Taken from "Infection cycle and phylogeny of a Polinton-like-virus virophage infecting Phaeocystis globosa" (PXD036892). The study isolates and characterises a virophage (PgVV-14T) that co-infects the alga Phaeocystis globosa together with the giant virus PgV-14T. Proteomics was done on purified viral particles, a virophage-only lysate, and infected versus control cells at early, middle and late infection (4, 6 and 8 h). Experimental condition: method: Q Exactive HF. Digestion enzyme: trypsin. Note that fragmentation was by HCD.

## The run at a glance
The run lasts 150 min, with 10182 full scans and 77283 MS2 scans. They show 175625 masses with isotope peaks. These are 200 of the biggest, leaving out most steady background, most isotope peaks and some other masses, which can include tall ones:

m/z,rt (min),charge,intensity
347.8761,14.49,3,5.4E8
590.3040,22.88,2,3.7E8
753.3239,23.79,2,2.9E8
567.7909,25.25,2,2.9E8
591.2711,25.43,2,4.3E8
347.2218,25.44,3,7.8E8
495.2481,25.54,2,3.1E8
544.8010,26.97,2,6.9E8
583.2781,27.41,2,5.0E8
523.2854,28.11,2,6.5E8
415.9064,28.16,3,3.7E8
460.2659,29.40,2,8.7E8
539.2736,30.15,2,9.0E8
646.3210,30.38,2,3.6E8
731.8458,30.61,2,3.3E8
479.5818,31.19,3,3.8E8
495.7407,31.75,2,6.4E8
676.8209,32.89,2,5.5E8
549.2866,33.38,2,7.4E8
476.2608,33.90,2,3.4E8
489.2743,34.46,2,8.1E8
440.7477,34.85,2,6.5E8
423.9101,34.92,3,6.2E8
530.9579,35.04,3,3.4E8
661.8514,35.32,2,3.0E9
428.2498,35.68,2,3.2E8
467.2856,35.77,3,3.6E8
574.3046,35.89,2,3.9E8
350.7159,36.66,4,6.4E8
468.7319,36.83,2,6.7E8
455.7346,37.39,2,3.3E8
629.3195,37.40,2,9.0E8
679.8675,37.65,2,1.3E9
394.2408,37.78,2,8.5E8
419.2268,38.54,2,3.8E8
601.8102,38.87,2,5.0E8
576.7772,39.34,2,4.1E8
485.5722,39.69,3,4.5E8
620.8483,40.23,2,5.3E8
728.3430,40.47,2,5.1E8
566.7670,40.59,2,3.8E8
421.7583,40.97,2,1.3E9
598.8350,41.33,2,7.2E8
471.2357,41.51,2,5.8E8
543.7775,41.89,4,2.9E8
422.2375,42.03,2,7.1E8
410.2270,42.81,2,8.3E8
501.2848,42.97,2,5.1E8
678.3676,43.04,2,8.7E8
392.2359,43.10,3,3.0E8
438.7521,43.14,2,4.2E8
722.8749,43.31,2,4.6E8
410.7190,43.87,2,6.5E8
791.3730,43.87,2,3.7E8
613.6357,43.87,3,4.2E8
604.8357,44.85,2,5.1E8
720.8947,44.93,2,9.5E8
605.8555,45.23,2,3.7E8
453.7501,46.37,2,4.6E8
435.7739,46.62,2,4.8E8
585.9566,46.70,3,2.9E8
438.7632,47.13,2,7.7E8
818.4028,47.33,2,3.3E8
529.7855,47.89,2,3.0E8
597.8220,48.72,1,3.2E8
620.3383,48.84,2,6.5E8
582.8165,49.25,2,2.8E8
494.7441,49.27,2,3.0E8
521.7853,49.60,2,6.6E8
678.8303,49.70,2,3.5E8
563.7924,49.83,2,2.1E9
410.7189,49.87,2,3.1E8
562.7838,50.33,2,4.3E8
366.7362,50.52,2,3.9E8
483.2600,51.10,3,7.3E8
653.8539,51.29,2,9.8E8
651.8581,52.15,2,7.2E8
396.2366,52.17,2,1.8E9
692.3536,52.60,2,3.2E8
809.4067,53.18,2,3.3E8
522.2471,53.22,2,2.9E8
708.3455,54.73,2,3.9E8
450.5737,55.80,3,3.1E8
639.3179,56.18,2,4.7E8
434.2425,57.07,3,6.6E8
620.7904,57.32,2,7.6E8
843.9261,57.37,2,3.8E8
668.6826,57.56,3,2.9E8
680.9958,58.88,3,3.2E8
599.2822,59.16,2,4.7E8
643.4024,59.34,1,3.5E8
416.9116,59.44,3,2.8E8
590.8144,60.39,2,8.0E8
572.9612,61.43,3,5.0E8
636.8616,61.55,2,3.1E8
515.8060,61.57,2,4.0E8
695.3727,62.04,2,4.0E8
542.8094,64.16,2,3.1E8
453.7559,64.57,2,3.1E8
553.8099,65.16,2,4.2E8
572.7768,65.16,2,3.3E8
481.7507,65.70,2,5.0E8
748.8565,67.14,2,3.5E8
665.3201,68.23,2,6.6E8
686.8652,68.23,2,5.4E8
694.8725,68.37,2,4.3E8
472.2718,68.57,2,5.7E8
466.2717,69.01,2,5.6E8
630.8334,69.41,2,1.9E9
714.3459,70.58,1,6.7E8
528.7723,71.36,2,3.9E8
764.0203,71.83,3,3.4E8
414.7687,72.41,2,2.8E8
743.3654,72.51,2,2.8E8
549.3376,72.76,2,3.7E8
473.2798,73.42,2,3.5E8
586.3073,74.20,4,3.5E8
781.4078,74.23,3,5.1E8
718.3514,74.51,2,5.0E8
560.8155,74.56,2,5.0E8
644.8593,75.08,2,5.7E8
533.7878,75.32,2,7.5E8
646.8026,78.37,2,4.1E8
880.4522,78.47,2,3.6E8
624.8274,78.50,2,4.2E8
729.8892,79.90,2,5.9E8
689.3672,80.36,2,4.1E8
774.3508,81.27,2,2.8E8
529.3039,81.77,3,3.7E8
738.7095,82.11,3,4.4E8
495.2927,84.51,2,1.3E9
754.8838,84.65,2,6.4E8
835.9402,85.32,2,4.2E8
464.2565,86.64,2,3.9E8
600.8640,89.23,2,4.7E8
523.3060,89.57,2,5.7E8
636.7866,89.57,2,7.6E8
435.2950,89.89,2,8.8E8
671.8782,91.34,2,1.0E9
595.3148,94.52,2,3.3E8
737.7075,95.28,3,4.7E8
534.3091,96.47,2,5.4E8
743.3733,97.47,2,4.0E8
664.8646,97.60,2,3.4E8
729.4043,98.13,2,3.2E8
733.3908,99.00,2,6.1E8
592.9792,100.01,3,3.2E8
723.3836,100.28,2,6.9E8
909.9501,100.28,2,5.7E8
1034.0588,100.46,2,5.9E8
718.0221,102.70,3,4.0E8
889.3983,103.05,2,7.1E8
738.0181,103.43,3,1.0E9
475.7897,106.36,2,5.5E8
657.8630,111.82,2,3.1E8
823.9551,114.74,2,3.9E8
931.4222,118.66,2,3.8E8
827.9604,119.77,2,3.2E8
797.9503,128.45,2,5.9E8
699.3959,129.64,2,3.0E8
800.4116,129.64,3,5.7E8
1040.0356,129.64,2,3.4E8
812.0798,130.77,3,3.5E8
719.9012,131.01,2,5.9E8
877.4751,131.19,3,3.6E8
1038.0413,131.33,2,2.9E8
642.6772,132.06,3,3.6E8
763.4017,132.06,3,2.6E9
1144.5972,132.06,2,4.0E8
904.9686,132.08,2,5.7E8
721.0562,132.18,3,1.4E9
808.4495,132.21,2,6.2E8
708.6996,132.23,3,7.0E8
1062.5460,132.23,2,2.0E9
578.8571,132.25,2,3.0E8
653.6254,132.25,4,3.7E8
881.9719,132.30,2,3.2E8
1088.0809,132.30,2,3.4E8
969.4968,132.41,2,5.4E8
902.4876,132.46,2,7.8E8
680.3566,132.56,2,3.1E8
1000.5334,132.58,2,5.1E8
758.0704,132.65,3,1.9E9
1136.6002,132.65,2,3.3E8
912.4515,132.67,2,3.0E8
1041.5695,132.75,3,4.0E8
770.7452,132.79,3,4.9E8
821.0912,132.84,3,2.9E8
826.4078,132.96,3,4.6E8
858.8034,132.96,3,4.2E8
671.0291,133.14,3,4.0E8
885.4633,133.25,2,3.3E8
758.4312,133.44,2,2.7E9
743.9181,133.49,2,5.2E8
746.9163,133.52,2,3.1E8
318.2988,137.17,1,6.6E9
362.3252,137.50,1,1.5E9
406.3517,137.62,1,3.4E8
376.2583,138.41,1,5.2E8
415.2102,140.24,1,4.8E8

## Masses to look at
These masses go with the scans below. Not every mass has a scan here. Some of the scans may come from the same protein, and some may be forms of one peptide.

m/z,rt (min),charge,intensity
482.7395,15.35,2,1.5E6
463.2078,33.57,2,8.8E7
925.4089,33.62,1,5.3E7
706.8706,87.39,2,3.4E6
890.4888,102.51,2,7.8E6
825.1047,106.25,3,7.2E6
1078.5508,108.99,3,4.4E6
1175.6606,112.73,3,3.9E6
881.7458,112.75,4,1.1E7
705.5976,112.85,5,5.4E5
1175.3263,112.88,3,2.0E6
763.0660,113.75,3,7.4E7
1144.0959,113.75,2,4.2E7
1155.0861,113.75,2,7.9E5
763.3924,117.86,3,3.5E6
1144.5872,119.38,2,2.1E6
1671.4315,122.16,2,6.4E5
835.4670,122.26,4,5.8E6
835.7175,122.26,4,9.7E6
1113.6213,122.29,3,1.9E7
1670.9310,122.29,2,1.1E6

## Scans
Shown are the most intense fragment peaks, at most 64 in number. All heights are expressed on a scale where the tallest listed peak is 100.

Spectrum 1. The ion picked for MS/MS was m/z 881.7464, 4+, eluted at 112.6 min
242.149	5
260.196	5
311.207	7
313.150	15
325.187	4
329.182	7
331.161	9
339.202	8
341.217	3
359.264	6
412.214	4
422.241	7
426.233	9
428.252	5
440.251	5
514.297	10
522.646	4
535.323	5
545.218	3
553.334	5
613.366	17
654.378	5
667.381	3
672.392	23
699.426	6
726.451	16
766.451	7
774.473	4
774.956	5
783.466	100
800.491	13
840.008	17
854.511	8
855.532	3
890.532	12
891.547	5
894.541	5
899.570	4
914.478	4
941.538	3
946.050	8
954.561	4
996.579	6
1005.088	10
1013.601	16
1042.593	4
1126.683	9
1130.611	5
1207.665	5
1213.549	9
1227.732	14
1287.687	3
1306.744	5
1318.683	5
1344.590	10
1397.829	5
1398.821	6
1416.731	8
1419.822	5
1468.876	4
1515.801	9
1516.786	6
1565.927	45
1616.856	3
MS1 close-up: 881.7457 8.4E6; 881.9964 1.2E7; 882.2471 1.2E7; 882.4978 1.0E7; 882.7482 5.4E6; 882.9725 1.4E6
Putative IDs:
- GKTNIVIQSTSGTEVTQTIPAGLTINVKPTDVIK: 0.99
Peak annotations: y15 2+ 783.466 | y15 1565.927 | y6 672.392 | y16 2+ 840.008 | b6 613.366 | b7 726.451 | y9 1013.601 | int TQT-H2O 313.150 | y11 1227.732 | y7 800.491 | y17 2+ 890.532 | y19 2+ 1005.088 | b5 514.297 | b15 1515.801 | int TQT 331.161 | y10 1126.683 | b14 1416.731 | b8 854.511 | y18-NH3 2+ 946.050 | int IPAG 339.202 | int TNI 329.182 | y13 2+ 699.426 | y3 359.264 | y13 M+1 1398.821 | y9-NH3 996.579 | y6-H2O 654.378 | y13 1397.829 | y2 260.196 | int PAGLTI 553.334 | int QTIP 440.251 | y15-NH3 2+ 774.956 | int TNIV 428.252 | int IQ 242.149 | b18-H2O 2+ 914.478 | y18 2+ 954.561 | b10 1042.593 | y15 3+ 522.646 | y14 1468.876 | b9 941.538 | b16 1616.856 | int VIQ 341.217 | b13 1287.687

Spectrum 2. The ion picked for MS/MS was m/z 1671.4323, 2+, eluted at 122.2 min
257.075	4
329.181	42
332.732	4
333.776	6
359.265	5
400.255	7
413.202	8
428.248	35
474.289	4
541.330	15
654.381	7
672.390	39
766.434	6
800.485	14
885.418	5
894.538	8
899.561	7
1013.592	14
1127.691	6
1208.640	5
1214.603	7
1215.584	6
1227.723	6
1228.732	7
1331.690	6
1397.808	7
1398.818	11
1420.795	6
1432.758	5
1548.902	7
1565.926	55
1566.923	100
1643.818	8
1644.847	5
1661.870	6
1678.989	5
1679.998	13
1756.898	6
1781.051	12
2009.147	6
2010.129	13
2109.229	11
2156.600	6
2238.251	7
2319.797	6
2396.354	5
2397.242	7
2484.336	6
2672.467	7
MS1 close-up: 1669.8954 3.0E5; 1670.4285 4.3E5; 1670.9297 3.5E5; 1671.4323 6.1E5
Putative IDs:
- TNIVIQSTSGTEVTQTIPAGLTINVKPTDVIK via the M+3 peak: 0.80
- TNIVIQSTSGTEVTQ(deam)TIPAGLTINVKPTDVIK via the M+2 peak: 0.05
Peak annotations, taking the likeliest candidate: y15 M+1 1566.923 | y15 1565.926 | b3 329.181 | y6 672.390 | b4 428.248 | b5 541.330 | y7 800.485 | y9 1013.592 | y16 M+1 1679.998 | y13 M+1 1398.818 | int PTDV 413.202 | b16-NH3 1643.818 | a4 400.255 | y6-H2O 654.381 | b12-NH3 1214.603 | y11 M+1 1228.732 | y15-NH3 1548.902 | y8 899.561 | y13 1397.808 | y11 1227.723 | y19 2009.147 | b17-NH3 1756.898 | y16 1678.989 | y3 359.265 | y4 474.289

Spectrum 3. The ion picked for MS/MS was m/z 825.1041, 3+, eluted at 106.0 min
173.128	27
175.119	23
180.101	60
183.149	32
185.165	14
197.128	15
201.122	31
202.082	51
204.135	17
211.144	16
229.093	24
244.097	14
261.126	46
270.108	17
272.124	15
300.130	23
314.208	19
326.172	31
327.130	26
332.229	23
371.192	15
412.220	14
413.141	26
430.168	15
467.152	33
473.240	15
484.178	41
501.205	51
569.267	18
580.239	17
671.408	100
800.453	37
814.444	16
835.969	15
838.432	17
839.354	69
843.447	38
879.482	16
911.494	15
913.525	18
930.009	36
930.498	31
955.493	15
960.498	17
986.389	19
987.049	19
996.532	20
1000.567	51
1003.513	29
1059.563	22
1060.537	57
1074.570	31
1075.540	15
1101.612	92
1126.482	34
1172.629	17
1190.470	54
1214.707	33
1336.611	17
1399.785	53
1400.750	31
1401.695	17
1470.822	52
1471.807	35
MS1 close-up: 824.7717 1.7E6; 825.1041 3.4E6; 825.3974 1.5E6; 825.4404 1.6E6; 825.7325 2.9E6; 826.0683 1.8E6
Putative IDs:
- SNNNAITSTVAGQITSIEPLEKGK via the M+1 peak: 0.99
Peak annotations: y6 671.408 | y10 1101.612 | y13 1399.785 | y14 1470.822 | b5 501.205 | y9 1000.567 | b2 202.082 | b5-NH3 484.178 | y7 800.453 | y18 2+ 930.009 | y11 1214.707 | b4-NH3 413.141 | y3 332.229 | int NNA 300.130 | y8 913.525 | y2 204.135 | y17 2+ 879.482 | b4 430.168 | y16 2+ 835.969

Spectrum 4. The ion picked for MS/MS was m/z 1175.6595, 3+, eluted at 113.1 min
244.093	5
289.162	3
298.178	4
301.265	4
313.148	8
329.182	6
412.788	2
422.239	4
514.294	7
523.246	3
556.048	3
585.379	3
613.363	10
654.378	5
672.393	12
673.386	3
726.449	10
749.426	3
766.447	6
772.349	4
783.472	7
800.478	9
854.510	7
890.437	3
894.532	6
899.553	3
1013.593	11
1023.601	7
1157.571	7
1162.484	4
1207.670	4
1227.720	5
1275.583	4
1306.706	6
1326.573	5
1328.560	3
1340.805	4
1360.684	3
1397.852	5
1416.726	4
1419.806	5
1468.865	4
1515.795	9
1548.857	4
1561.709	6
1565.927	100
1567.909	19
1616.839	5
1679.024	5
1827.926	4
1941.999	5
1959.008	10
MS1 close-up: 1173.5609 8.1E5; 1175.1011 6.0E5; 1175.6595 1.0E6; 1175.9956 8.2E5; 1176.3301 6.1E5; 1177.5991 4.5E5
Putative IDs:
- GKTNIVIQSTSGTEVTQTIPAGLTINVKPTDVIK via the M+1 peak: 0.99
Peak annotations: y15 1565.927 | y6 672.393 | y9 1013.593 | b7 726.449 | b6 613.363 | b19 1959.008 | y7 800.478 | b15 1515.795 | y15 2+ 783.472 | b5 514.294 | b8 854.510 | int TNI 329.182 | b19-NH3 1941.999 | b16 1616.839 | y16 1679.024 | y13 1397.852 | y11 1227.720 | y6-H2O 654.378 | b14 1416.726 | y14 1468.865 | b18-H2O 1827.926 | b6-H2O 2+ 298.178 | y12 1340.805 | y8 899.553

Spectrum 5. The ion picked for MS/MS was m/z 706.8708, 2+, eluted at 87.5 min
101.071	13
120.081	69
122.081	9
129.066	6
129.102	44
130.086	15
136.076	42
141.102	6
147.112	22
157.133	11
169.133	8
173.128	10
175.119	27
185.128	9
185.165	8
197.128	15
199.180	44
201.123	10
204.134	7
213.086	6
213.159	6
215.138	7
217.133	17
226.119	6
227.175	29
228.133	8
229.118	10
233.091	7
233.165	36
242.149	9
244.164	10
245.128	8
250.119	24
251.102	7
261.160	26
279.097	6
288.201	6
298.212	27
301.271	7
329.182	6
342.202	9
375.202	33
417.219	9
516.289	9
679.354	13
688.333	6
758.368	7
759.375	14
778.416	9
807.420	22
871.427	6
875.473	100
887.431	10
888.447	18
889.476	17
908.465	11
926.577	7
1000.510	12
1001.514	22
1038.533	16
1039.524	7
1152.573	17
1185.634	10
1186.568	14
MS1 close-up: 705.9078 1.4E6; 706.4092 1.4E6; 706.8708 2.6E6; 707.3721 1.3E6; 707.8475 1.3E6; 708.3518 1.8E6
Putative IDs:
- FLNYPVYVGANR: 0.99
Peak annotations: y8 875.473 | Imm-F 120.081 | Imm-Y 136.076 | a2 233.165 | b3 375.202 | y1 175.119 | b2 261.160 | y10 1152.573 | y9 1038.533 | y6 679.354 | y7 778.416 | y4 417.219 | y5 516.289 | int VGA 228.133

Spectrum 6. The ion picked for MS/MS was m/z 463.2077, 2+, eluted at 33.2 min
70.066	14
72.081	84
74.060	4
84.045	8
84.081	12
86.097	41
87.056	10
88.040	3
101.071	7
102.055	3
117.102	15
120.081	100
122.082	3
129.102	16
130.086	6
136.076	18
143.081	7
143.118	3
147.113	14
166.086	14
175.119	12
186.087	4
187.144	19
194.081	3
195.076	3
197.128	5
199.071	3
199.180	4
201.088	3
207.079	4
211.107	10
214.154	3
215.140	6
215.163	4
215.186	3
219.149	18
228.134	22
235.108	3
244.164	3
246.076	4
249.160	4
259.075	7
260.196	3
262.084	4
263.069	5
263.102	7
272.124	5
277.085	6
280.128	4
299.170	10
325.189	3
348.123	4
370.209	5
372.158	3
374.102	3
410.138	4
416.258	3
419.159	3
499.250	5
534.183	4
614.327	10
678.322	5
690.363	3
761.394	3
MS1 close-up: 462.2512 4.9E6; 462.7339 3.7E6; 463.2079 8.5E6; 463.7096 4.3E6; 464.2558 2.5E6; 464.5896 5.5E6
Putative IDs:
- VQAAEM(ox)NF: 0.85
Peak annotations: Imm-F 120.081 | Imm-V 72.081 | b2 228.134 | y1 166.086 | b3 299.170 | Imm-N 87.056 | b2-NH3 211.107 | Imm-E-H2O 84.045 | Imm-Q 101.071 | int EM(ox)-H2O 259.075 | int AA 143.081 | y2-NH3 263.102 | int EM(ox) 277.085 | b5 499.250 | b4 370.209 | int AAE 272.124 | y2 280.128 | y3-NH3 410.138 | int M(ox)N 262.084 | int AEM(ox) 348.123 | int AAEM(ox) 419.159 | Imm-E 102.055 | int AE 201.088

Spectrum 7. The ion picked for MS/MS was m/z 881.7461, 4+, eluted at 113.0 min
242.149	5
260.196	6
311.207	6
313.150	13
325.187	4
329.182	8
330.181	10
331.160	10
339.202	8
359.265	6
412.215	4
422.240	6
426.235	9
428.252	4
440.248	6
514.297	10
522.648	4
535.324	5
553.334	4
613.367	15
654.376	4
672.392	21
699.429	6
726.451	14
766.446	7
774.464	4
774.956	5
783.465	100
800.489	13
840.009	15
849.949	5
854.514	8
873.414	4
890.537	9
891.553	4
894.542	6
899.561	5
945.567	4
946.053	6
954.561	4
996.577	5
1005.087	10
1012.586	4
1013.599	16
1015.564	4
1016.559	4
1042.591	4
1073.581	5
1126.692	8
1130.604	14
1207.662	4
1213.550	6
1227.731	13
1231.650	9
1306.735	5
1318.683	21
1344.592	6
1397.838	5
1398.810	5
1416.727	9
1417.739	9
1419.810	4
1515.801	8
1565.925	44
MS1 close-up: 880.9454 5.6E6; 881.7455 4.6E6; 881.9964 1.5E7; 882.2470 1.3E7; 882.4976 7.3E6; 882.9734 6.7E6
Same precursor as scan 1 and at about the same time. The peaks in common include scan 1's y13 2+, y15, y15 2+, y15 3+, y16 2+, y17 2+, y18 2+ and y19 2+.
Putative IDs:
- GKTNIVIQSTSGTEVTQTIPAGLTINVKPTDVIK: 0.99
Peak annotations: y15 2+ 783.465 | y15 1565.925 | y6 672.392 | y9 1013.599 | b6 613.367 | y16 2+ 840.009 | b7 726.451 | y7 800.489 | y11 1227.731 | int TQT-H2O 313.150 | y19 2+ 1005.087 | b5 514.297 | int TQT 331.160 | y17 2+ 890.537 | b14 M+1 1417.739 | b14 1416.727 | y10 1126.692 | b15 1515.801 | b8 854.514 | int TNI 329.182 | int IPAG 339.202 | int QTIP 440.248 | y18-NH3 2+ 946.053 | y3 359.265 | y13 2+ 699.429 | y2 260.196 | y9-NH3 996.577 | y15-NH3 2+ 774.956 | y13 1397.838 | y8 899.561 | int IQ 242.149 | int PAGLTI 553.334 | y6-H2O 654.376 | y15-H2O 2+ 774.464 | y18 2+ 954.561 | int TNIV 428.252 | b10 1042.591 | y15 3+ 522.648

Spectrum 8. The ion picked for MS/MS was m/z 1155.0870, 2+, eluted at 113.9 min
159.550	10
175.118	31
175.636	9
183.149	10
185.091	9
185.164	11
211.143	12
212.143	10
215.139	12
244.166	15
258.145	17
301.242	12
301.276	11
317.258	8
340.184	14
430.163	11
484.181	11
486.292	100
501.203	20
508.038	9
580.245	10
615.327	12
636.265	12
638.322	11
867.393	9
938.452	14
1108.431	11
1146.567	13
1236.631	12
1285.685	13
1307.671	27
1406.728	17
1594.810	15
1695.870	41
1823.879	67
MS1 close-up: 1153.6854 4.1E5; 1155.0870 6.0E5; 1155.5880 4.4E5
Putative IDs:
- SNNNAITSTVAGQITSIEPLEK with a sodium ion in place of a proton (+21.982 Da) (unlocalised): 0.40
Peak annotations: y4 486.292 | b18 1823.879 | y16 1695.870 | y12 1307.671 | b5 501.203 | y2-H2O 258.145 | y13 1406.728 | y15 1594.810 | int PLE 340.184 | p-NH3 2+ 1146.567 | int PL 211.143 | y11 1236.631 | int IT 215.139 | b5-NH3 484.181 | b4 430.163 | int PL-CO 183.149

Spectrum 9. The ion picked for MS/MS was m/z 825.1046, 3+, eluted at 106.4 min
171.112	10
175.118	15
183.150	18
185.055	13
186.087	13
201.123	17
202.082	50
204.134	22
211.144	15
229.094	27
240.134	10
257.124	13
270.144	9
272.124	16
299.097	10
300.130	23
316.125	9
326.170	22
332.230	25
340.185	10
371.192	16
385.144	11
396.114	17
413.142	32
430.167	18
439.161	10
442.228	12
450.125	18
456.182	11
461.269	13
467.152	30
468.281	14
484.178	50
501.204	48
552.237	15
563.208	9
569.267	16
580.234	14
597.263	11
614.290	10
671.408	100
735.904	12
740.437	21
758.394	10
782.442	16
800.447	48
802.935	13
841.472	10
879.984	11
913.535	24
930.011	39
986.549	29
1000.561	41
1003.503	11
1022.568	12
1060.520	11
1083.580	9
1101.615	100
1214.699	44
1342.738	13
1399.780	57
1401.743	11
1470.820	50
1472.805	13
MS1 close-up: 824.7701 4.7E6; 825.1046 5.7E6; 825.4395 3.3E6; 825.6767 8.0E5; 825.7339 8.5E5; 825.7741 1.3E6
Putative IDs:
- SNNNAITSTVAGQITSIEPLEKGK via the M+1 peak: 0.99
Peak annotations: y10 1101.615 | y6 671.408 | y13 1399.780 | b5-NH3 484.178 | b2 202.082 | y14 1470.820 | b5 501.204 | y7 800.447 | y11 1214.699 | y9 1000.561 | y18 2+ 930.011 | b4-NH3 413.142 | y19 2+ 986.549 | int NN 229.094 | y3 332.230 | y8 913.535 | int NNA 300.130 | y2 204.134 | int PL-CO 183.150 | b4 430.167 | int TV 201.123 | y7-H2O 782.442 | int PL 211.144 | int PLEK 468.281 | b2-NH3 185.055 | int AGQ 257.124 | int NA 186.087 | y4 461.269 | y14 2+ 735.904 | b6-NH3 597.263 | int IEP 340.185 | b3-NH3 299.097 | b6 614.290 | int VA 171.112 | b3 316.125

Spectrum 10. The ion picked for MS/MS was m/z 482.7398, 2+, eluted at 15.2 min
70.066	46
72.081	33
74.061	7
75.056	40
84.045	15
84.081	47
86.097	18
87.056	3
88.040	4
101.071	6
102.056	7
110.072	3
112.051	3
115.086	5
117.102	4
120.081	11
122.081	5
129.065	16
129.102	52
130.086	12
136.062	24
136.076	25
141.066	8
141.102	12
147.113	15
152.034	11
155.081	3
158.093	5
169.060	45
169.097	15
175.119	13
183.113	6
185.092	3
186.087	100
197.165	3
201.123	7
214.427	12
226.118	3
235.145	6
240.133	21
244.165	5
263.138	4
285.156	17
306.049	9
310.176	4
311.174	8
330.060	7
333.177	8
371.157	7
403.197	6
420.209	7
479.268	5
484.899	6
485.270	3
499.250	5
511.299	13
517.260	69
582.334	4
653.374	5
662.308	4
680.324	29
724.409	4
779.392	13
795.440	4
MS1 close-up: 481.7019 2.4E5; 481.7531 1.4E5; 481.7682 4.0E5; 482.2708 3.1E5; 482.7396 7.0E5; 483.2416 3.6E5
Putative IDs:
- GQVYPSGEK: 0.99
Peak annotations: b2 186.087 | y5 517.260 | y1-H2O 129.102 | Imm-K-NH3 84.081 | Imm-P 70.066 | b2-NH3 169.060 | Imm-V 72.081 | y6 680.324 | Imm-Y 136.076 | b3 285.156 | y1 147.113 | Imm-E-H2O 84.045 | y7 779.392 | y1-NH3 130.086 | y3 333.177 | int PSGE 371.157 | y4 420.209 | Imm-E 102.056 | int VY-CO 235.145 | Imm-Q 101.071 | a2 158.093 | y5-H2O 499.250 | int VY 263.138 | y6-H2O 662.308 | int PS 185.092

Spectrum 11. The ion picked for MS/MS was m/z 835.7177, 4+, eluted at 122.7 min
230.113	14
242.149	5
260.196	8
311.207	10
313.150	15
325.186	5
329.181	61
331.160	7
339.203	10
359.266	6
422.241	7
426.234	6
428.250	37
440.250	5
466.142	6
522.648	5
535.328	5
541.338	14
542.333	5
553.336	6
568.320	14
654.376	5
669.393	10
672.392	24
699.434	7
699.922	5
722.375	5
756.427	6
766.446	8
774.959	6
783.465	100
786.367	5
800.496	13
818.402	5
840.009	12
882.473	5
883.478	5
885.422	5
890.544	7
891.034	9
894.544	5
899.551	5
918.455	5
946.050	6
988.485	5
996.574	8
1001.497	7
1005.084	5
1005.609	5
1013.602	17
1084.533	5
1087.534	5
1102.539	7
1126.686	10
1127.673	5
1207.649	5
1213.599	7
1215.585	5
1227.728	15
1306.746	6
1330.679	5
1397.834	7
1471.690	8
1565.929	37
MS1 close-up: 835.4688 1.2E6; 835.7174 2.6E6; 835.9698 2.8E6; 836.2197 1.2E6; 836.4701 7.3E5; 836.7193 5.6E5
Putative IDs:
- TNIVIQSTSGTEVTQTIPAGLTINVKPTDVIK via the M+1 peak: 0.99
Peak annotations: y15 2+ 783.465 | b3 329.181 | b4 428.250 | y15 1565.929 | y6 672.392 | y9 1013.602 | y11 1227.728 | int TQT-H2O 313.150 | int TQ 230.113 | b5 541.338 | y7 800.496 | y16 2+ 840.009 | y10 1126.686 | b6 669.393 | int IPAG 339.203 | y2 260.196 | y9-NH3 996.574 | y17 2+ 890.544 | int TQT 331.160 | b12-H2O 1213.599 | y13 1397.834 | b7 756.427 | y18-NH3 2+ 946.050 | y3 359.266 | int PAGLTI 553.336 | y15-NH3 2+ 774.959 | b13 1330.679 | int IQ 242.149 | y15 3+ 522.648 | int QTIP 440.250 | y19 2+ 1005.084 | y8 899.551 | y6-H2O 654.376

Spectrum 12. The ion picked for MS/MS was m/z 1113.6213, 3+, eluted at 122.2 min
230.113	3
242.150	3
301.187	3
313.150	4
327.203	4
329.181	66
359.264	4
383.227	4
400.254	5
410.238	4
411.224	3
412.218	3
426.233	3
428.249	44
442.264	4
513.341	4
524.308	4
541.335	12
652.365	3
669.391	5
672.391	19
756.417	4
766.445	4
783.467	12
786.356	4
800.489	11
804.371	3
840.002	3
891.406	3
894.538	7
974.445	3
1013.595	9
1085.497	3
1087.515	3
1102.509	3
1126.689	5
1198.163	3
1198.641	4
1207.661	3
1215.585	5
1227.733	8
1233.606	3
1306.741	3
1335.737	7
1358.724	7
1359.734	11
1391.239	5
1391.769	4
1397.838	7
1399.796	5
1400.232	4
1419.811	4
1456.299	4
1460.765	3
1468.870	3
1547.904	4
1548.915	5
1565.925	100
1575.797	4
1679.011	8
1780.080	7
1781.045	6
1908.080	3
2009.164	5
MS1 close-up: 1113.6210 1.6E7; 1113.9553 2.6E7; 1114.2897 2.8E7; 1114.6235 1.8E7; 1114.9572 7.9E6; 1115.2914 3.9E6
Compared with scan 7, this peptide measures about 185.11 Da lighter. Recurring here: that scan's y7, y9, y10, y11, y13, y15, y15 2+ and y16 2+. Shifted by that mass: that scan's b5 to 329.181 (b3 here), b6 to 428.249 (b4 here), b7 to 541.335 (b5 here), b8 to 669.391 (b6 here).
Putative IDs:
- TNIVIQSTSGTEVTQTIPAGLTINVKPTDVIK: 0.99
Peak annotations: y15 1565.925 | b3 329.181 | b4 428.249 | y6 672.391 | y15 2+ 783.467 | b5 541.335 | y7 800.489 | y9 1013.595 | y11 1227.733 | y16 1679.011 | y13 1397.838 | y26 2+ 1335.737 | y17 1780.080 | y19 2009.164 | y15-NH3 1548.915 | b6 669.391 | y27-NH3 2+ 1391.239 | y10 1126.689 | a4 400.254 | b4-H2O 410.238 | int LTIN 442.264 | int TIPA 383.227 | int NIV 327.203 | y28 2+ 1456.299 | y15-H2O 1547.904 | b5-NH3 524.308 | b7 756.417 | y3 359.264 | a5 513.341 | y23 2+ 1198.163 | a3 301.187 | int TQ 230.113 | y16 2+ 840.002 | b4-NH3 411.224 | y14 1468.870 | b6-NH3 652.365 | int IQ 242.150

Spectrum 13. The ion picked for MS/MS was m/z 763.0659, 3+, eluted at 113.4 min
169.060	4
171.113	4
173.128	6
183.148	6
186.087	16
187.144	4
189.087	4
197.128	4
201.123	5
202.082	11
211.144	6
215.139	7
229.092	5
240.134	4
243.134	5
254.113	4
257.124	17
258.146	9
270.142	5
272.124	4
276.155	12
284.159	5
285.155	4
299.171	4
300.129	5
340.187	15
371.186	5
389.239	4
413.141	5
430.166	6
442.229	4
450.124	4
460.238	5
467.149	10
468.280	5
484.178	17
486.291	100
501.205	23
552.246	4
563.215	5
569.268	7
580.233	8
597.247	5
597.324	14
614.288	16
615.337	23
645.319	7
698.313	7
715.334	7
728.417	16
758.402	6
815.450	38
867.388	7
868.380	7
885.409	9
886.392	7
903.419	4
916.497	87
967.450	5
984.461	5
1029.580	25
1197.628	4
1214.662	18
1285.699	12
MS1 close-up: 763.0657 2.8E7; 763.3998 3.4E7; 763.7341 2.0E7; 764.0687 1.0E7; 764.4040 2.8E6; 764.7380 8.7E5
Putative IDs:
- SNNNAITSTVAGQITSIEPLEK: 0.99
Peak annotations: y4 486.291 | y8 916.497 | y7 815.450 | y9 1029.580 | y5 615.337 | b5 501.205 | y11 1214.662 | int AGQ 257.124 | b5-NH3 484.178 | y6 728.417 | b6 614.288 | int NA 186.087 | int IEP 340.187 | y5-H2O 597.324 | y12 1285.699 | y2 276.155 | b2 202.082 | b9-H2O 885.409 | y2-H2O 258.146 | int IT 215.139 | b7-NH3 698.313 | b7 715.334 | b9-NH3 886.392 | b4 430.166 | int PL 211.144 | int PL-CO 183.148 | int TV-CO 173.128 | int NNA 300.129 | int NN 229.092 | b4-NH3 413.141 | y4-H2O 468.280 | int IE 243.134 | int TV 201.123 | int VA 171.113 | b9 903.419 | y3 389.239 | int IT-CO 187.144 | int NAI 299.171 | y11-NH3 1197.628 | int TS 189.087 | int IT-H2O 197.128

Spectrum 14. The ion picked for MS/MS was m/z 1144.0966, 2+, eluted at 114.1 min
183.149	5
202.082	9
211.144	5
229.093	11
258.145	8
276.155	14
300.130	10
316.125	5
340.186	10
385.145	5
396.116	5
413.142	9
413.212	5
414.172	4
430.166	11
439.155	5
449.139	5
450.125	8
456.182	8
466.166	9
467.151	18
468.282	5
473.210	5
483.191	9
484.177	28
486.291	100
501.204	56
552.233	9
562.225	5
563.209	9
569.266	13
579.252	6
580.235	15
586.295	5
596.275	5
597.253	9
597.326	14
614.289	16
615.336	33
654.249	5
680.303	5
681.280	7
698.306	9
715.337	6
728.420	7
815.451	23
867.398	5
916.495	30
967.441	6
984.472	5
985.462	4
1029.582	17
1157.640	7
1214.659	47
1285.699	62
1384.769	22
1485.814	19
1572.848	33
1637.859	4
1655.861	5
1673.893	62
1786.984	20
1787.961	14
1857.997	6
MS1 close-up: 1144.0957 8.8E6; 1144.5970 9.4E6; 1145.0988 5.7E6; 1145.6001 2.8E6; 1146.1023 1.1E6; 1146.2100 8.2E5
Same neutral mass as scan 13, at another charge. Recurring here: that scan's y4, y5, y6, y7, y8, y9, y11 and y12.
Putative IDs:
- SNNNAITSTVAGQITSIEPLEK: 0.99
Peak annotations: y4 486.291 | y16 1673.893 | y12 1285.699 | b5 501.204 | y11 1214.659 | y15 1572.848 | y5 615.336 | y8 916.495 | b5-NH3 484.177 | y7 815.451 | y13 1384.769 | y17 1786.984 | y14 1485.814 | y9 1029.582 | b6 614.289 | y5-H2O 597.326 | y2 276.155 | b4 430.166 | int NN 229.093 | int IEP 340.186 | int NNA 300.130 | b7-NH3 698.306 | b4-NH3 413.142 | b5-H2O 483.191 | b2 202.082 | y2-H2O 258.145 | y6 728.420 | y10 1157.640 | b7 715.337 | int PL 211.144 | int NNAI 413.212 | b6-H2O 596.275 | a6 586.295 | b10-H2O 984.472 | y4-H2O 468.282 | b3 316.125 | a5 473.210 | int PL-CO 183.149 | int NNNA 414.172 | b10-NH3 985.462

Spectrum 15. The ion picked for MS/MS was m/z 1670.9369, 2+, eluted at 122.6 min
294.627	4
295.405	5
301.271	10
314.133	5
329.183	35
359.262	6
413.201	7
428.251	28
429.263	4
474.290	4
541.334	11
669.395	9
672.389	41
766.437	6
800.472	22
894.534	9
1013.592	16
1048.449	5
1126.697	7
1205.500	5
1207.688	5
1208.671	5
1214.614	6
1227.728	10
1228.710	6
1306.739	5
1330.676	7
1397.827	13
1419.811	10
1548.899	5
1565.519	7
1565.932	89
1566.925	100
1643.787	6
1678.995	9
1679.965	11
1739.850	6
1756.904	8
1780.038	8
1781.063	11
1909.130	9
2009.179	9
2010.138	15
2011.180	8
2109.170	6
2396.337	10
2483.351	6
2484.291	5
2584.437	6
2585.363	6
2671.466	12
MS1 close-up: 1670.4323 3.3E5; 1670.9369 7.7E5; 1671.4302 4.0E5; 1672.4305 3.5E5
Putative IDs:
- TNIVIQSTSGTEVTQ(deam)TIPAGLTINVKPTDVIK via the M+1 peak: 0.75
- TNIVIQSTSGTEVTQTIPAGLTINVKPTDVIK via the M+2 peak: 0.15
Peak annotations, taking the likeliest candidate: y15 M+1 1566.925 | y15 1565.932 | y6 672.389 | b3 329.183 | b4 428.251 | y7 800.472 | y9 1013.592 | y19 2010.138 | y13 1397.827 | y26 2671.466 | b5 541.334 | y11 1227.728 | y23 2396.337 | y16 1678.995 | b6 669.395 | y18 1909.130 | y17 1780.038 | b17-H2O 1756.904 | b13 1330.676 | y10 1126.697 | int PTDV 413.201 | b12-NH3 1214.614 | b16-H2O 1643.787 | y3 359.262 | y25 2584.437 | y24 2483.351 | int PTD 314.133 | y15-NH3 1548.899 | y4 474.290

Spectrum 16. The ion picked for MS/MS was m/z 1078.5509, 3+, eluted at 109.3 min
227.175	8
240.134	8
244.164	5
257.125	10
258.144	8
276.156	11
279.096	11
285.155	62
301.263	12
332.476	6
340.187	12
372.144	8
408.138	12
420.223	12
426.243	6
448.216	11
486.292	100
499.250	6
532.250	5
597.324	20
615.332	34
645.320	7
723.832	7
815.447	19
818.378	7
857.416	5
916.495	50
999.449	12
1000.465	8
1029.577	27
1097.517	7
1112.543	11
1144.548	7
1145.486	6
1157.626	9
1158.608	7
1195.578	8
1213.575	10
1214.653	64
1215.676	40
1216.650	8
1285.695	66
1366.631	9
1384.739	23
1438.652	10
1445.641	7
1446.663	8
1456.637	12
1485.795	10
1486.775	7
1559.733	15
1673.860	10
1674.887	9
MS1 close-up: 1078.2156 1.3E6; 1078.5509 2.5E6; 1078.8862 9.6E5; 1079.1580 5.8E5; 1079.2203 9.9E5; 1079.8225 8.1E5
Putative IDs:
- GQVYPSGEKSNNNAITSTVAGQITSIEPLEK via the M+1 peak: 0.99
Peak annotations: y4 486.292 | y12 1285.695 | y11 1214.653 | b3 285.155 | y8 916.495 | y5 615.332 | y9 1029.577 | y5-H2O 597.324 | y7 815.447 | b15 1559.733 | int IEP 340.187 | a4 420.223 | b4 448.216 | y2 276.156 | int AGQ 257.125 | y14 1485.795 | y10 1157.626 | y2-H2O 258.144 | b14 1446.663 | b14 2+ 723.832 | b8 818.378 | int PSGEK 499.250

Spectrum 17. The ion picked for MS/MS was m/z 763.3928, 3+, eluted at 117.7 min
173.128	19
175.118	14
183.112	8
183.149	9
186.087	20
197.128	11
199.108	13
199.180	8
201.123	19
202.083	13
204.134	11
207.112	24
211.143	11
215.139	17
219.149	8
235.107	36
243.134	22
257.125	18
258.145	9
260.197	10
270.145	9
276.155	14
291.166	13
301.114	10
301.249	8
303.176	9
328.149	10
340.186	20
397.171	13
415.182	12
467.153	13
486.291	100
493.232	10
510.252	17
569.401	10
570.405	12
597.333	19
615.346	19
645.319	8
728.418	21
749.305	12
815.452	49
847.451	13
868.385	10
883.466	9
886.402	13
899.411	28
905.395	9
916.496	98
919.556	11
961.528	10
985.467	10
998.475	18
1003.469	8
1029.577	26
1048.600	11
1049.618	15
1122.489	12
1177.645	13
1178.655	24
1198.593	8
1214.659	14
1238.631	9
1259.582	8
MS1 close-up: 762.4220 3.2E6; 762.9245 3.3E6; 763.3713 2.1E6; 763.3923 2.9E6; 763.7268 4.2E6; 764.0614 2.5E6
Against scan 14, the neutral mass is about 0.98 Da heavier. Recurring here: scan 14's b2, y2, y4, y6, y7, y8, y9 and y11.
Putative IDs:
- SNNN(deam)AITSTVAGQITSIEPLEK: 0.50
- SNN(deam)NAITSTVAGQITSIEPLEK: 0.35
Peak annotations, taking the likeliest candidate: y4 486.291 | y8 916.496 | y7 815.452 | y9 1029.577 | y6 728.418 | int IEP 340.186 | int AGQ 257.125 | y2 276.155 | y11 1214.659 | b2 202.083 | b10-H2O 985.467 | int NN(deam)A 301.114 | y2-H2O 258.145 | b13 1259.582 | b10 1003.469

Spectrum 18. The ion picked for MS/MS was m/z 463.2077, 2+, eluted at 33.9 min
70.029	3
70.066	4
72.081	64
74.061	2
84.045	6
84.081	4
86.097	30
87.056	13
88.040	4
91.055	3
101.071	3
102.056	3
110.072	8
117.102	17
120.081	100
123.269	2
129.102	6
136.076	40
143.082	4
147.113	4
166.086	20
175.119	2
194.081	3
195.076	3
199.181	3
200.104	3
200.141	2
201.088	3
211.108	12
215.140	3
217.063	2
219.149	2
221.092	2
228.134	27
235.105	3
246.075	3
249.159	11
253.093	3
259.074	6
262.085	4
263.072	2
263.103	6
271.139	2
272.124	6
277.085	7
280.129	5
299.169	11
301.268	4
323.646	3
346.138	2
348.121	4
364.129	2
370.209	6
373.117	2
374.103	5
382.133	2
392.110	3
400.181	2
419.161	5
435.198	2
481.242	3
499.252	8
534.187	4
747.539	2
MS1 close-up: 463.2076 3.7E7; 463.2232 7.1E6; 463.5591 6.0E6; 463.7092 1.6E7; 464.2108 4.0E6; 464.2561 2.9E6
The same precursor as scan 6. Shared peaks include that scan's b2, b3, b4, b5, y1 and y2.
Putative IDs:
- VQAAEM(ox)NF: 0.90
Peak annotations: Imm-F 120.081 | Imm-V 72.081 | b2 228.134 | y1 166.086 | Imm-N 87.056 | b2-NH3 211.108 | b3 299.169 | b5 499.252 | int EM(ox) 277.085 | Imm-E-H2O 84.045 | b4 370.209 | int EM(ox)-H2O 259.074 | y2-NH3 263.103 | int AAE 272.124 | y2 280.129 | int AAEM(ox) 419.161 | int M(ox)N 262.085 | int AA 143.082 | int AEM(ox) 348.121 | Imm-E 102.056 | int AE 201.088 | b5-H2O 481.242 | int QA 200.104 | Imm-Q 101.071 | a2 200.141 | int QAA 271.139 | int QAAE 400.181

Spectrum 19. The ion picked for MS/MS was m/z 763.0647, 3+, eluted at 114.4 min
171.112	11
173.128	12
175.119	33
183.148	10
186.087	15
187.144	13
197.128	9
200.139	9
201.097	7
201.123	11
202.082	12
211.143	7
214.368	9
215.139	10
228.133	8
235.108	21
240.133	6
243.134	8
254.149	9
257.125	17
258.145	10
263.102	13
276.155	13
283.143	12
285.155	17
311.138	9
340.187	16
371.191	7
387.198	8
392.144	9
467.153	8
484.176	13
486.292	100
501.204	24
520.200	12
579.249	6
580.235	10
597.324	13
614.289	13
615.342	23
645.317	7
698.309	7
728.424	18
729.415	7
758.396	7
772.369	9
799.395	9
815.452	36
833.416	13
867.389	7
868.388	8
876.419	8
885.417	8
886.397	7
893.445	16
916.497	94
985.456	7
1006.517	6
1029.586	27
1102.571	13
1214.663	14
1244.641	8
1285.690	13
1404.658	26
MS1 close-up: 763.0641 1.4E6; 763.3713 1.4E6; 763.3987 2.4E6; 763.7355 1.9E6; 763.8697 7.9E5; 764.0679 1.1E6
Same precursor as scan 13. Recurring here: that scan's y4, y5, y6, y7, y8, y9, y11 and y12.
Putative IDs:
- SNNNAITSTVAGQITSIEPLEK: 0.99
Peak annotations: y4 486.292 | y8 916.497 | y7 815.452 | y9 1029.586 | b5 501.204 | y5 615.342 | y6 728.424 | int AGQ 257.125 | int IEP 340.187 | int NA 186.087 | y11 1214.663 | y2 276.155 | y5-H2O 597.324 | b6 614.289 | b5-NH3 484.176 | int IT-CO 187.144 | y12 1285.690 | int TV-CO 173.128 | b2 202.082 | int VA 171.112 | int TV 201.123 | int IT 215.139 | int PL-CO 183.148 | y2-H2O 258.145 | int IT-H2O 197.128 | b9-H2O 885.417 | int IE 243.134 | int VAG 228.133 | b9-NH3 886.397 | b7-NH3 698.309 | int PL 211.143 | b10-NH3 985.456

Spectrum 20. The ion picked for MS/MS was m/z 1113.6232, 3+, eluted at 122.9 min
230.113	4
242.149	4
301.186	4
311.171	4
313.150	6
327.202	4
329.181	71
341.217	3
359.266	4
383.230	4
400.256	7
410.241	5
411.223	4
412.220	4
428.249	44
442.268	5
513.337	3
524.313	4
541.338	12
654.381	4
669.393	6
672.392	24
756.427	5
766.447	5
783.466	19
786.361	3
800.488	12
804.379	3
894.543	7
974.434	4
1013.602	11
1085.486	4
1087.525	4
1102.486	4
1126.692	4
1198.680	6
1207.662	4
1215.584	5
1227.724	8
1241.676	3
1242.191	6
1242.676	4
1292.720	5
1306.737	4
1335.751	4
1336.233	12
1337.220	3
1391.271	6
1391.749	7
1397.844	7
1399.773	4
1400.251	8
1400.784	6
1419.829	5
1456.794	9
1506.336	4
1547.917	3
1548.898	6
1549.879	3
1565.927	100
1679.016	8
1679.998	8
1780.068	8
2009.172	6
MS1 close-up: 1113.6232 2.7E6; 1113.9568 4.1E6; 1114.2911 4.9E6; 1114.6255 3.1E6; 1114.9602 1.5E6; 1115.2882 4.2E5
The same precursor as scan 12. The peaks in common include that scan's y11, y13, y15, y15 2+, y16, y17, y19 and y26 2+.
Putative IDs:
- TNIVIQSTSGTEVTQTIPAGLTINVKPTDVIK: 0.99
Peak annotations: y15 1565.927 | b3 329.181 | b4 428.249 | y6 672.392 | y15 2+ 783.466 | b5 541.338 | y7 800.488 | y9 1013.602 | y11 1227.724 | y17 1780.068 | y16 1679.016 | y13 1397.844 | a4 400.256 | y19 2009.172 | y27-NH3 2+ 1391.271 | y15-NH3 1548.898 | b6 669.393 | b4-H2O 410.241 | b7 756.427 | int LTIN 442.268 | int TIPA 383.230 | y10 1126.692 | y27 2+ 1399.773 | a3 301.186 | y6-H2O 654.381 | y3 359.266 | b5-NH3 524.313 | int IQ 242.149 | b3-H2O 311.171 | int NIV 327.202 | b4-NH3 411.223 | y26 2+ 1335.751 | int TQ 230.113 | y15-H2O 1547.917 | a5 513.337 | y24 2+ 1241.676 | int VIQ 341.217

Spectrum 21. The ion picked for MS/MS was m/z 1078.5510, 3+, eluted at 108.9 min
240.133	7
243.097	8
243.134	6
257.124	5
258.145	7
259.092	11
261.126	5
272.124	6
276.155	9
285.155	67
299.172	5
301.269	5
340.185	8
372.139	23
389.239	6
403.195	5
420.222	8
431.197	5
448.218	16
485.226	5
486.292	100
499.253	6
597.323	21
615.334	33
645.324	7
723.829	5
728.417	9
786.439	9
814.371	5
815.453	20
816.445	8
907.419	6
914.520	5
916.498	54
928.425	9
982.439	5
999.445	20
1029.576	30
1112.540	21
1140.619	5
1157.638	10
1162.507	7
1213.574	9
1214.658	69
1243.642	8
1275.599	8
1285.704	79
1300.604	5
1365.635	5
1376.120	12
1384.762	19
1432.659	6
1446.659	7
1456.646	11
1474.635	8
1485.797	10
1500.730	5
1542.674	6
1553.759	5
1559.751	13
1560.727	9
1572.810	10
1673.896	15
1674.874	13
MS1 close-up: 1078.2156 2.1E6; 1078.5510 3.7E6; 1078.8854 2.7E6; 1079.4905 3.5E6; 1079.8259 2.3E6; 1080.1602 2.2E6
Putative IDs:
- GQVYPSGEKSNNNAITSTVAGQITSIEPLEK via the M+1 peak: 0.99
Peak annotations: y4 486.292 | y12 1285.704 | y11 1214.658 | b3 285.155 | y8 916.498 | y5 615.334 | y9 1029.576 | y5-H2O 597.323 | y7 815.453 | y13 1384.762 | b4 448.218 | y16 1673.896 | b15 1559.751 | y10 1157.638 | y6 728.417 | y2 276.155 | int IEP 340.185 | a4 420.222 | b14 1446.659 | y2-H2O 258.145 | y3 389.239 | int IE 243.134 | int PSGEK 499.253 | b14 2+ 723.829 | int AGQ 257.124 | y10-NH3 1140.619 | int NAI 299.172

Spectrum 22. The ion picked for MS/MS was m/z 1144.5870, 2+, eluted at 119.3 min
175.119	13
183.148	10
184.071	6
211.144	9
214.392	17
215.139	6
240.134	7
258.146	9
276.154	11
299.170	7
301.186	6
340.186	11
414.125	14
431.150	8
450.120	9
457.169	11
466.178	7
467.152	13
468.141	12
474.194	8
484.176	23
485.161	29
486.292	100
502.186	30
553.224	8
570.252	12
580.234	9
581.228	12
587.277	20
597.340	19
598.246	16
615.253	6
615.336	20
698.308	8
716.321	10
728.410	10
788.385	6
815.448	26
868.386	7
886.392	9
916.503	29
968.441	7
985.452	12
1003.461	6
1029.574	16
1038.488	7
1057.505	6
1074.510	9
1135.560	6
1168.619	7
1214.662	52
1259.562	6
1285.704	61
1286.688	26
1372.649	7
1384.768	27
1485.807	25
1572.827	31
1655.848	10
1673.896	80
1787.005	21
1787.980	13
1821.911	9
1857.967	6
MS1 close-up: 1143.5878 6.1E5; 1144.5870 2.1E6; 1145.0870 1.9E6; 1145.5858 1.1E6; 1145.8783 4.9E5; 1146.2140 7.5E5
Putative IDs:
- SN(deam)NNAITSTVAGQITSIEPLEK: 0.45
- SNN(deam)NAITSTVAGQITSIEPLEK: 0.35
- SNNN(deam)AITSTVAGQITSIEPLEK: 0.20
Peak annotations, taking the likeliest candidate: y4 486.292 | y16 1673.896 | y12 1285.704 | y11 1214.662 | y15 1572.827 | b5 502.186 | b5-NH3 485.161 | y8 916.503 | y13 1384.768 | y7 815.448 | y14 1485.807 | b5-H2O 484.176 | y17 1787.005 | y5 615.336 | b6-NH3 598.246 | y9 1029.574 | b4-NH3 414.125 | b10-H2O 985.452 | int IEP 340.186 | y2 276.154 | b17-H2O 1655.848 | b7 716.321 | int PL-CO 183.148 | y6 728.410 | b9-H2O 886.392 | b11 1074.510 | y2-H2O 258.146 | int PL 211.144 | b4 431.150 | b7-H2O 698.308 | a5 474.194 | b14 1372.649 | int NAI 299.170 | int IT 215.139 | p-H2O 2+ 1135.560 | b10 1003.461 | b13 1259.562

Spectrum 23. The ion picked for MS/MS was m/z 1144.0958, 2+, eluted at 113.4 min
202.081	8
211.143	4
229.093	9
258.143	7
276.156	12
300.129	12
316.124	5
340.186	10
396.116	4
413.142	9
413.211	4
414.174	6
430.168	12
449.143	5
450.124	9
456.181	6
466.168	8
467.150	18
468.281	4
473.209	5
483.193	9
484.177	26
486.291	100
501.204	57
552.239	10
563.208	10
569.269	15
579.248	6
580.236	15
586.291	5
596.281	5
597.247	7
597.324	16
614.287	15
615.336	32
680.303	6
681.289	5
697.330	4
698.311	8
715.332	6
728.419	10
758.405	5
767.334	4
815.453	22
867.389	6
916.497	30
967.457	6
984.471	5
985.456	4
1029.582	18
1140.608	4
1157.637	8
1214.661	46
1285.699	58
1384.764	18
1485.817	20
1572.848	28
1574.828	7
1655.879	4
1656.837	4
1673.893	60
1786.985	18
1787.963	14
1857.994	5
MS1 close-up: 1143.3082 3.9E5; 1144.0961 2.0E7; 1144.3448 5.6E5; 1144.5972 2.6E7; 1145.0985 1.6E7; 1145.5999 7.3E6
Same neutral mass as scan 13, in a different charge state and at about the same time. Shared peaks include scan 13's y4, y5, y6, y7, y8, y9, y11 and y12.
Putative IDs:
- SNNNAITSTVAGQITSIEPLEK: 0.99
Peak annotations: y4 486.291 | y16 1673.893 | y12 1285.699 | b5 501.204 | y11 1214.661 | y5 615.336 | y8 916.497 | y15 1572.848 | b5-NH3 484.177 | y7 815.453 | y14 1485.817 | y9 1029.582 | y17 1786.985 | y13 1384.764 | y5-H2O 597.324 | b6 614.287 | b4 430.168 | int NNA 300.129 | y2 276.156 | int IEP 340.186 | y6 728.419 | b4-NH3 413.142 | int NN 229.093 | b5-H2O 483.193 | y10 1157.637 | b7-NH3 698.311 | b2 202.081 | y2-H2O 258.143 | b7 715.332 | int NNNA 414.174 | a6 586.291 | b10-H2O 984.471 | y18 1857.994 | b6-H2O 596.281 | a5 473.209 | b3 316.124 | y4-H2O 468.281 | b10-NH3 985.456 | y16-H2O 1655.879 | int PL 211.143 | int NNAI 413.211 | y10-NH3 1140.608 | b7-H2O 697.330

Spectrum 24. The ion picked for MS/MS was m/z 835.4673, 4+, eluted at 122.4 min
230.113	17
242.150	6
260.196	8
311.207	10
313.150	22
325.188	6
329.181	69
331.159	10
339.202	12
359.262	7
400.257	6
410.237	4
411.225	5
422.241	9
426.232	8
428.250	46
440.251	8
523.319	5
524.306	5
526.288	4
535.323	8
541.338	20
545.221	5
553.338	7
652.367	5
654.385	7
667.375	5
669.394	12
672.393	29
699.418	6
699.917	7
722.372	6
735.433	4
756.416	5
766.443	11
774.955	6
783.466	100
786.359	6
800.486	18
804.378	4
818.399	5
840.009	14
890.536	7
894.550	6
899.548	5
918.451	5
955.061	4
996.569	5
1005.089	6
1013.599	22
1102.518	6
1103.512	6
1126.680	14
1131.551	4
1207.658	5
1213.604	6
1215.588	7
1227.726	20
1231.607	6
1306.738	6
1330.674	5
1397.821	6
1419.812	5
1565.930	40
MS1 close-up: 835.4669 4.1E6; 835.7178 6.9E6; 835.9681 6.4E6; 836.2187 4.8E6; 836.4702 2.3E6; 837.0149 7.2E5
Same neutral mass as scan 12, at another charge and at about the same time. The peaks in common include that scan's y7, y9, y10, y11, y13, y15, y15 2+ and y16 2+.
Putative IDs:
- TNIVIQSTSGTEVTQTIPAGLTINVKPTDVIK: 0.99
Peak annotations: y15 2+ 783.466 | b3 329.181 | b4 428.250 | y15 1565.930 | y6 672.393 | int TQT-H2O 313.150 | y9 1013.599 | b5 541.338 | y11 1227.726 | y7 800.486 | int TQ 230.113 | y16 2+ 840.009 | y10 1126.680 | b6 669.394 | int IPAG 339.202 | int TQT 331.159 | y2 260.196 | int QTIP 440.251 | y17 2+ 890.536 | y3 359.262 | y6-H2O 654.385 | y13 2+ M+1 699.917 | b12 1231.607 | b12-H2O 1213.604 | int IQ 242.150 | a4 400.257 | y19 2+ 1005.089 | y13 2+ 699.418 | y15-NH3 2+ 774.955 | y13 1397.821 | y8 899.548 | b6-NH3 652.367 | b5-NH3 524.306 | b7 756.416 | b5-H2O 523.319 | b4-NH3 411.225 | y9-NH3 996.569 | b13 1330.674 | b4-H2O 410.237 | int PTDVI 526.288

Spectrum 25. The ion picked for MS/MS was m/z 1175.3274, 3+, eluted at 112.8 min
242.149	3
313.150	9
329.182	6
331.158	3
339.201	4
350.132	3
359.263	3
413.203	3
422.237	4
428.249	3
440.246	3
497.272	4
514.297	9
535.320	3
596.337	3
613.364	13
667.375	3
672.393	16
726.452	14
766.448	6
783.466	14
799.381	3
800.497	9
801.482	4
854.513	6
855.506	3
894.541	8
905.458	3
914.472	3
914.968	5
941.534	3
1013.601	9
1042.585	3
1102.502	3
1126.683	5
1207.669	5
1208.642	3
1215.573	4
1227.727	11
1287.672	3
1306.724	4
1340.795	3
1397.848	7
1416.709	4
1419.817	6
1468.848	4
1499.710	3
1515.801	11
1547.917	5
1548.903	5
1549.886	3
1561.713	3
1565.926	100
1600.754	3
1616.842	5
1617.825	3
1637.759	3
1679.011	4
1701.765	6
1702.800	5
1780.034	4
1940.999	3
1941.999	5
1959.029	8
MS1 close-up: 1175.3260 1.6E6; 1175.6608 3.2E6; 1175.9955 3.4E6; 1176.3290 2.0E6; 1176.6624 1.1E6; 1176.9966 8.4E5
The same neutral mass as scan 1, at another charge and at about the same time. Shared peaks include that scan's y7, y9, y10, y11, y13, y14, y15 and y15 2+.
Putative IDs:
- GKTNIVIQSTSGTEVTQTIPAGLTINVKPTDVIK: 0.99
Peak annotations: y15 1565.926 | y6 672.393 | y15 2+ 783.466 | b7 726.452 | b6 613.364 | y11 1227.727 | b15 1515.801 | int TQT-H2O 313.150 | y7 800.497 | y9 1013.601 | b5 514.297 | b19 1959.029 | y13 1397.848 | b8 854.513 | int TNI 329.182 | y15-NH3 1548.903 | y10 1126.683 | b19-NH3 1941.999 | b18-NH3 2+ 914.968 | y15-H2O 1547.917 | b16 1616.842 | y16 1679.011 | y17 1780.034 | b14 1416.709 | b5-NH3 497.272 | y14 1468.848 | int IPAG 339.201 | b18-H2O 2+ 914.472 | int TNIV 428.249 | b19-H2O 1940.999 | b6-NH3 596.337 | b13 1287.672 | y3 359.263 | int QTIP 440.246 | b9 941.534 | int IQ 242.149 | int TQT 331.158 | int PTDV 413.203 | b10 1042.585 | y12 1340.795

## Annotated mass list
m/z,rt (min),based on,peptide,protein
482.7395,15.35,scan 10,GQVYPSGEK,petA
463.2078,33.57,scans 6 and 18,VQAAEM(ox)NF,petA
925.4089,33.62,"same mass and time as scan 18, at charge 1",VQAAEM(ox)NF,petA
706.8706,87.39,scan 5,FLNYPVYVGANR,petA
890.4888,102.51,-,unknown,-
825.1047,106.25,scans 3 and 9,SNNNAITSTVAGQITSIEPLEKGK via the M+1 peak,petA
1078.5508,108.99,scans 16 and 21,GQVYPSGEKSNNNAITSTVAGQITSIEPLEK via the M+1 peak,petA
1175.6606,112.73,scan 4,GKTNIVIQSTSGTEVTQTIPAGLTINVKPTDVIK via the M+1 peak,petA
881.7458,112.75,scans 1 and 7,GKTNIVIQSTSGTEVTQTIPAGLTINVKPTDVIK,petA
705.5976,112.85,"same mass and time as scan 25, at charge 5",GKTNIVIQSTSGTEVTQTIPAGLTINVKPTDVIK,petA
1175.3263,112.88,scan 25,GKTNIVIQSTSGTEVTQTIPAGLTINVKPTDVIK,petA
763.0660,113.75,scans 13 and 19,SNNNAITSTVAGQITSIEPLEK,petA
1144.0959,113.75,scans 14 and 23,SNNNAITSTVAGQITSIEPLEK,petA
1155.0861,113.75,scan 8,"SNNNAITSTVAGQITSIEPLEK plus a sodium ion in place of a proton (+21.982 Da), site not determined (only a guess)","petA, if the peptide is right"
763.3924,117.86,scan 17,SNNN(deam)AITSTVAGQITSIEPLEK (site uncertain),petA
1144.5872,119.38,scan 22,SN(deam)NNAITSTVAGQITSIEPLEK (site uncertain),petA
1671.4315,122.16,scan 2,TNIVIQSTSGTEVTQTIPAGLTINVKPTDVIK via the M+3 peak (uncertain),petA
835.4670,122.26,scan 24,TNIVIQSTSGTEVTQTIPAGLTINVKPTDVIK,petA
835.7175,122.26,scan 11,TNIVIQSTSGTEVTQTIPAGLTINVKPTDVIK via the M+1 peak,petA
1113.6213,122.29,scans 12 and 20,TNIVIQSTSGTEVTQTIPAGLTINVKPTDVIK,petA
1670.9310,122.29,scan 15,TNIVIQSTSGTEVTQ(deam)TIPAGLTINVKPTDVIK via the M+1 peak (uncertain),petA

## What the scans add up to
- Scans 1, 2, 3, 4, 5, 6, 7, 9, 10, 11, 12, 13, 14, 15, 16, 17, 18, 19, 20, 21, 22, 23, 24 and 25: 8 peptides of Cytochrome f (petA, R9ZVG4, Phaeocystis globosa). These scans cover residues 172-183, 186-250 and 306-313 of its 313 residues. Scan 8 may belong here too.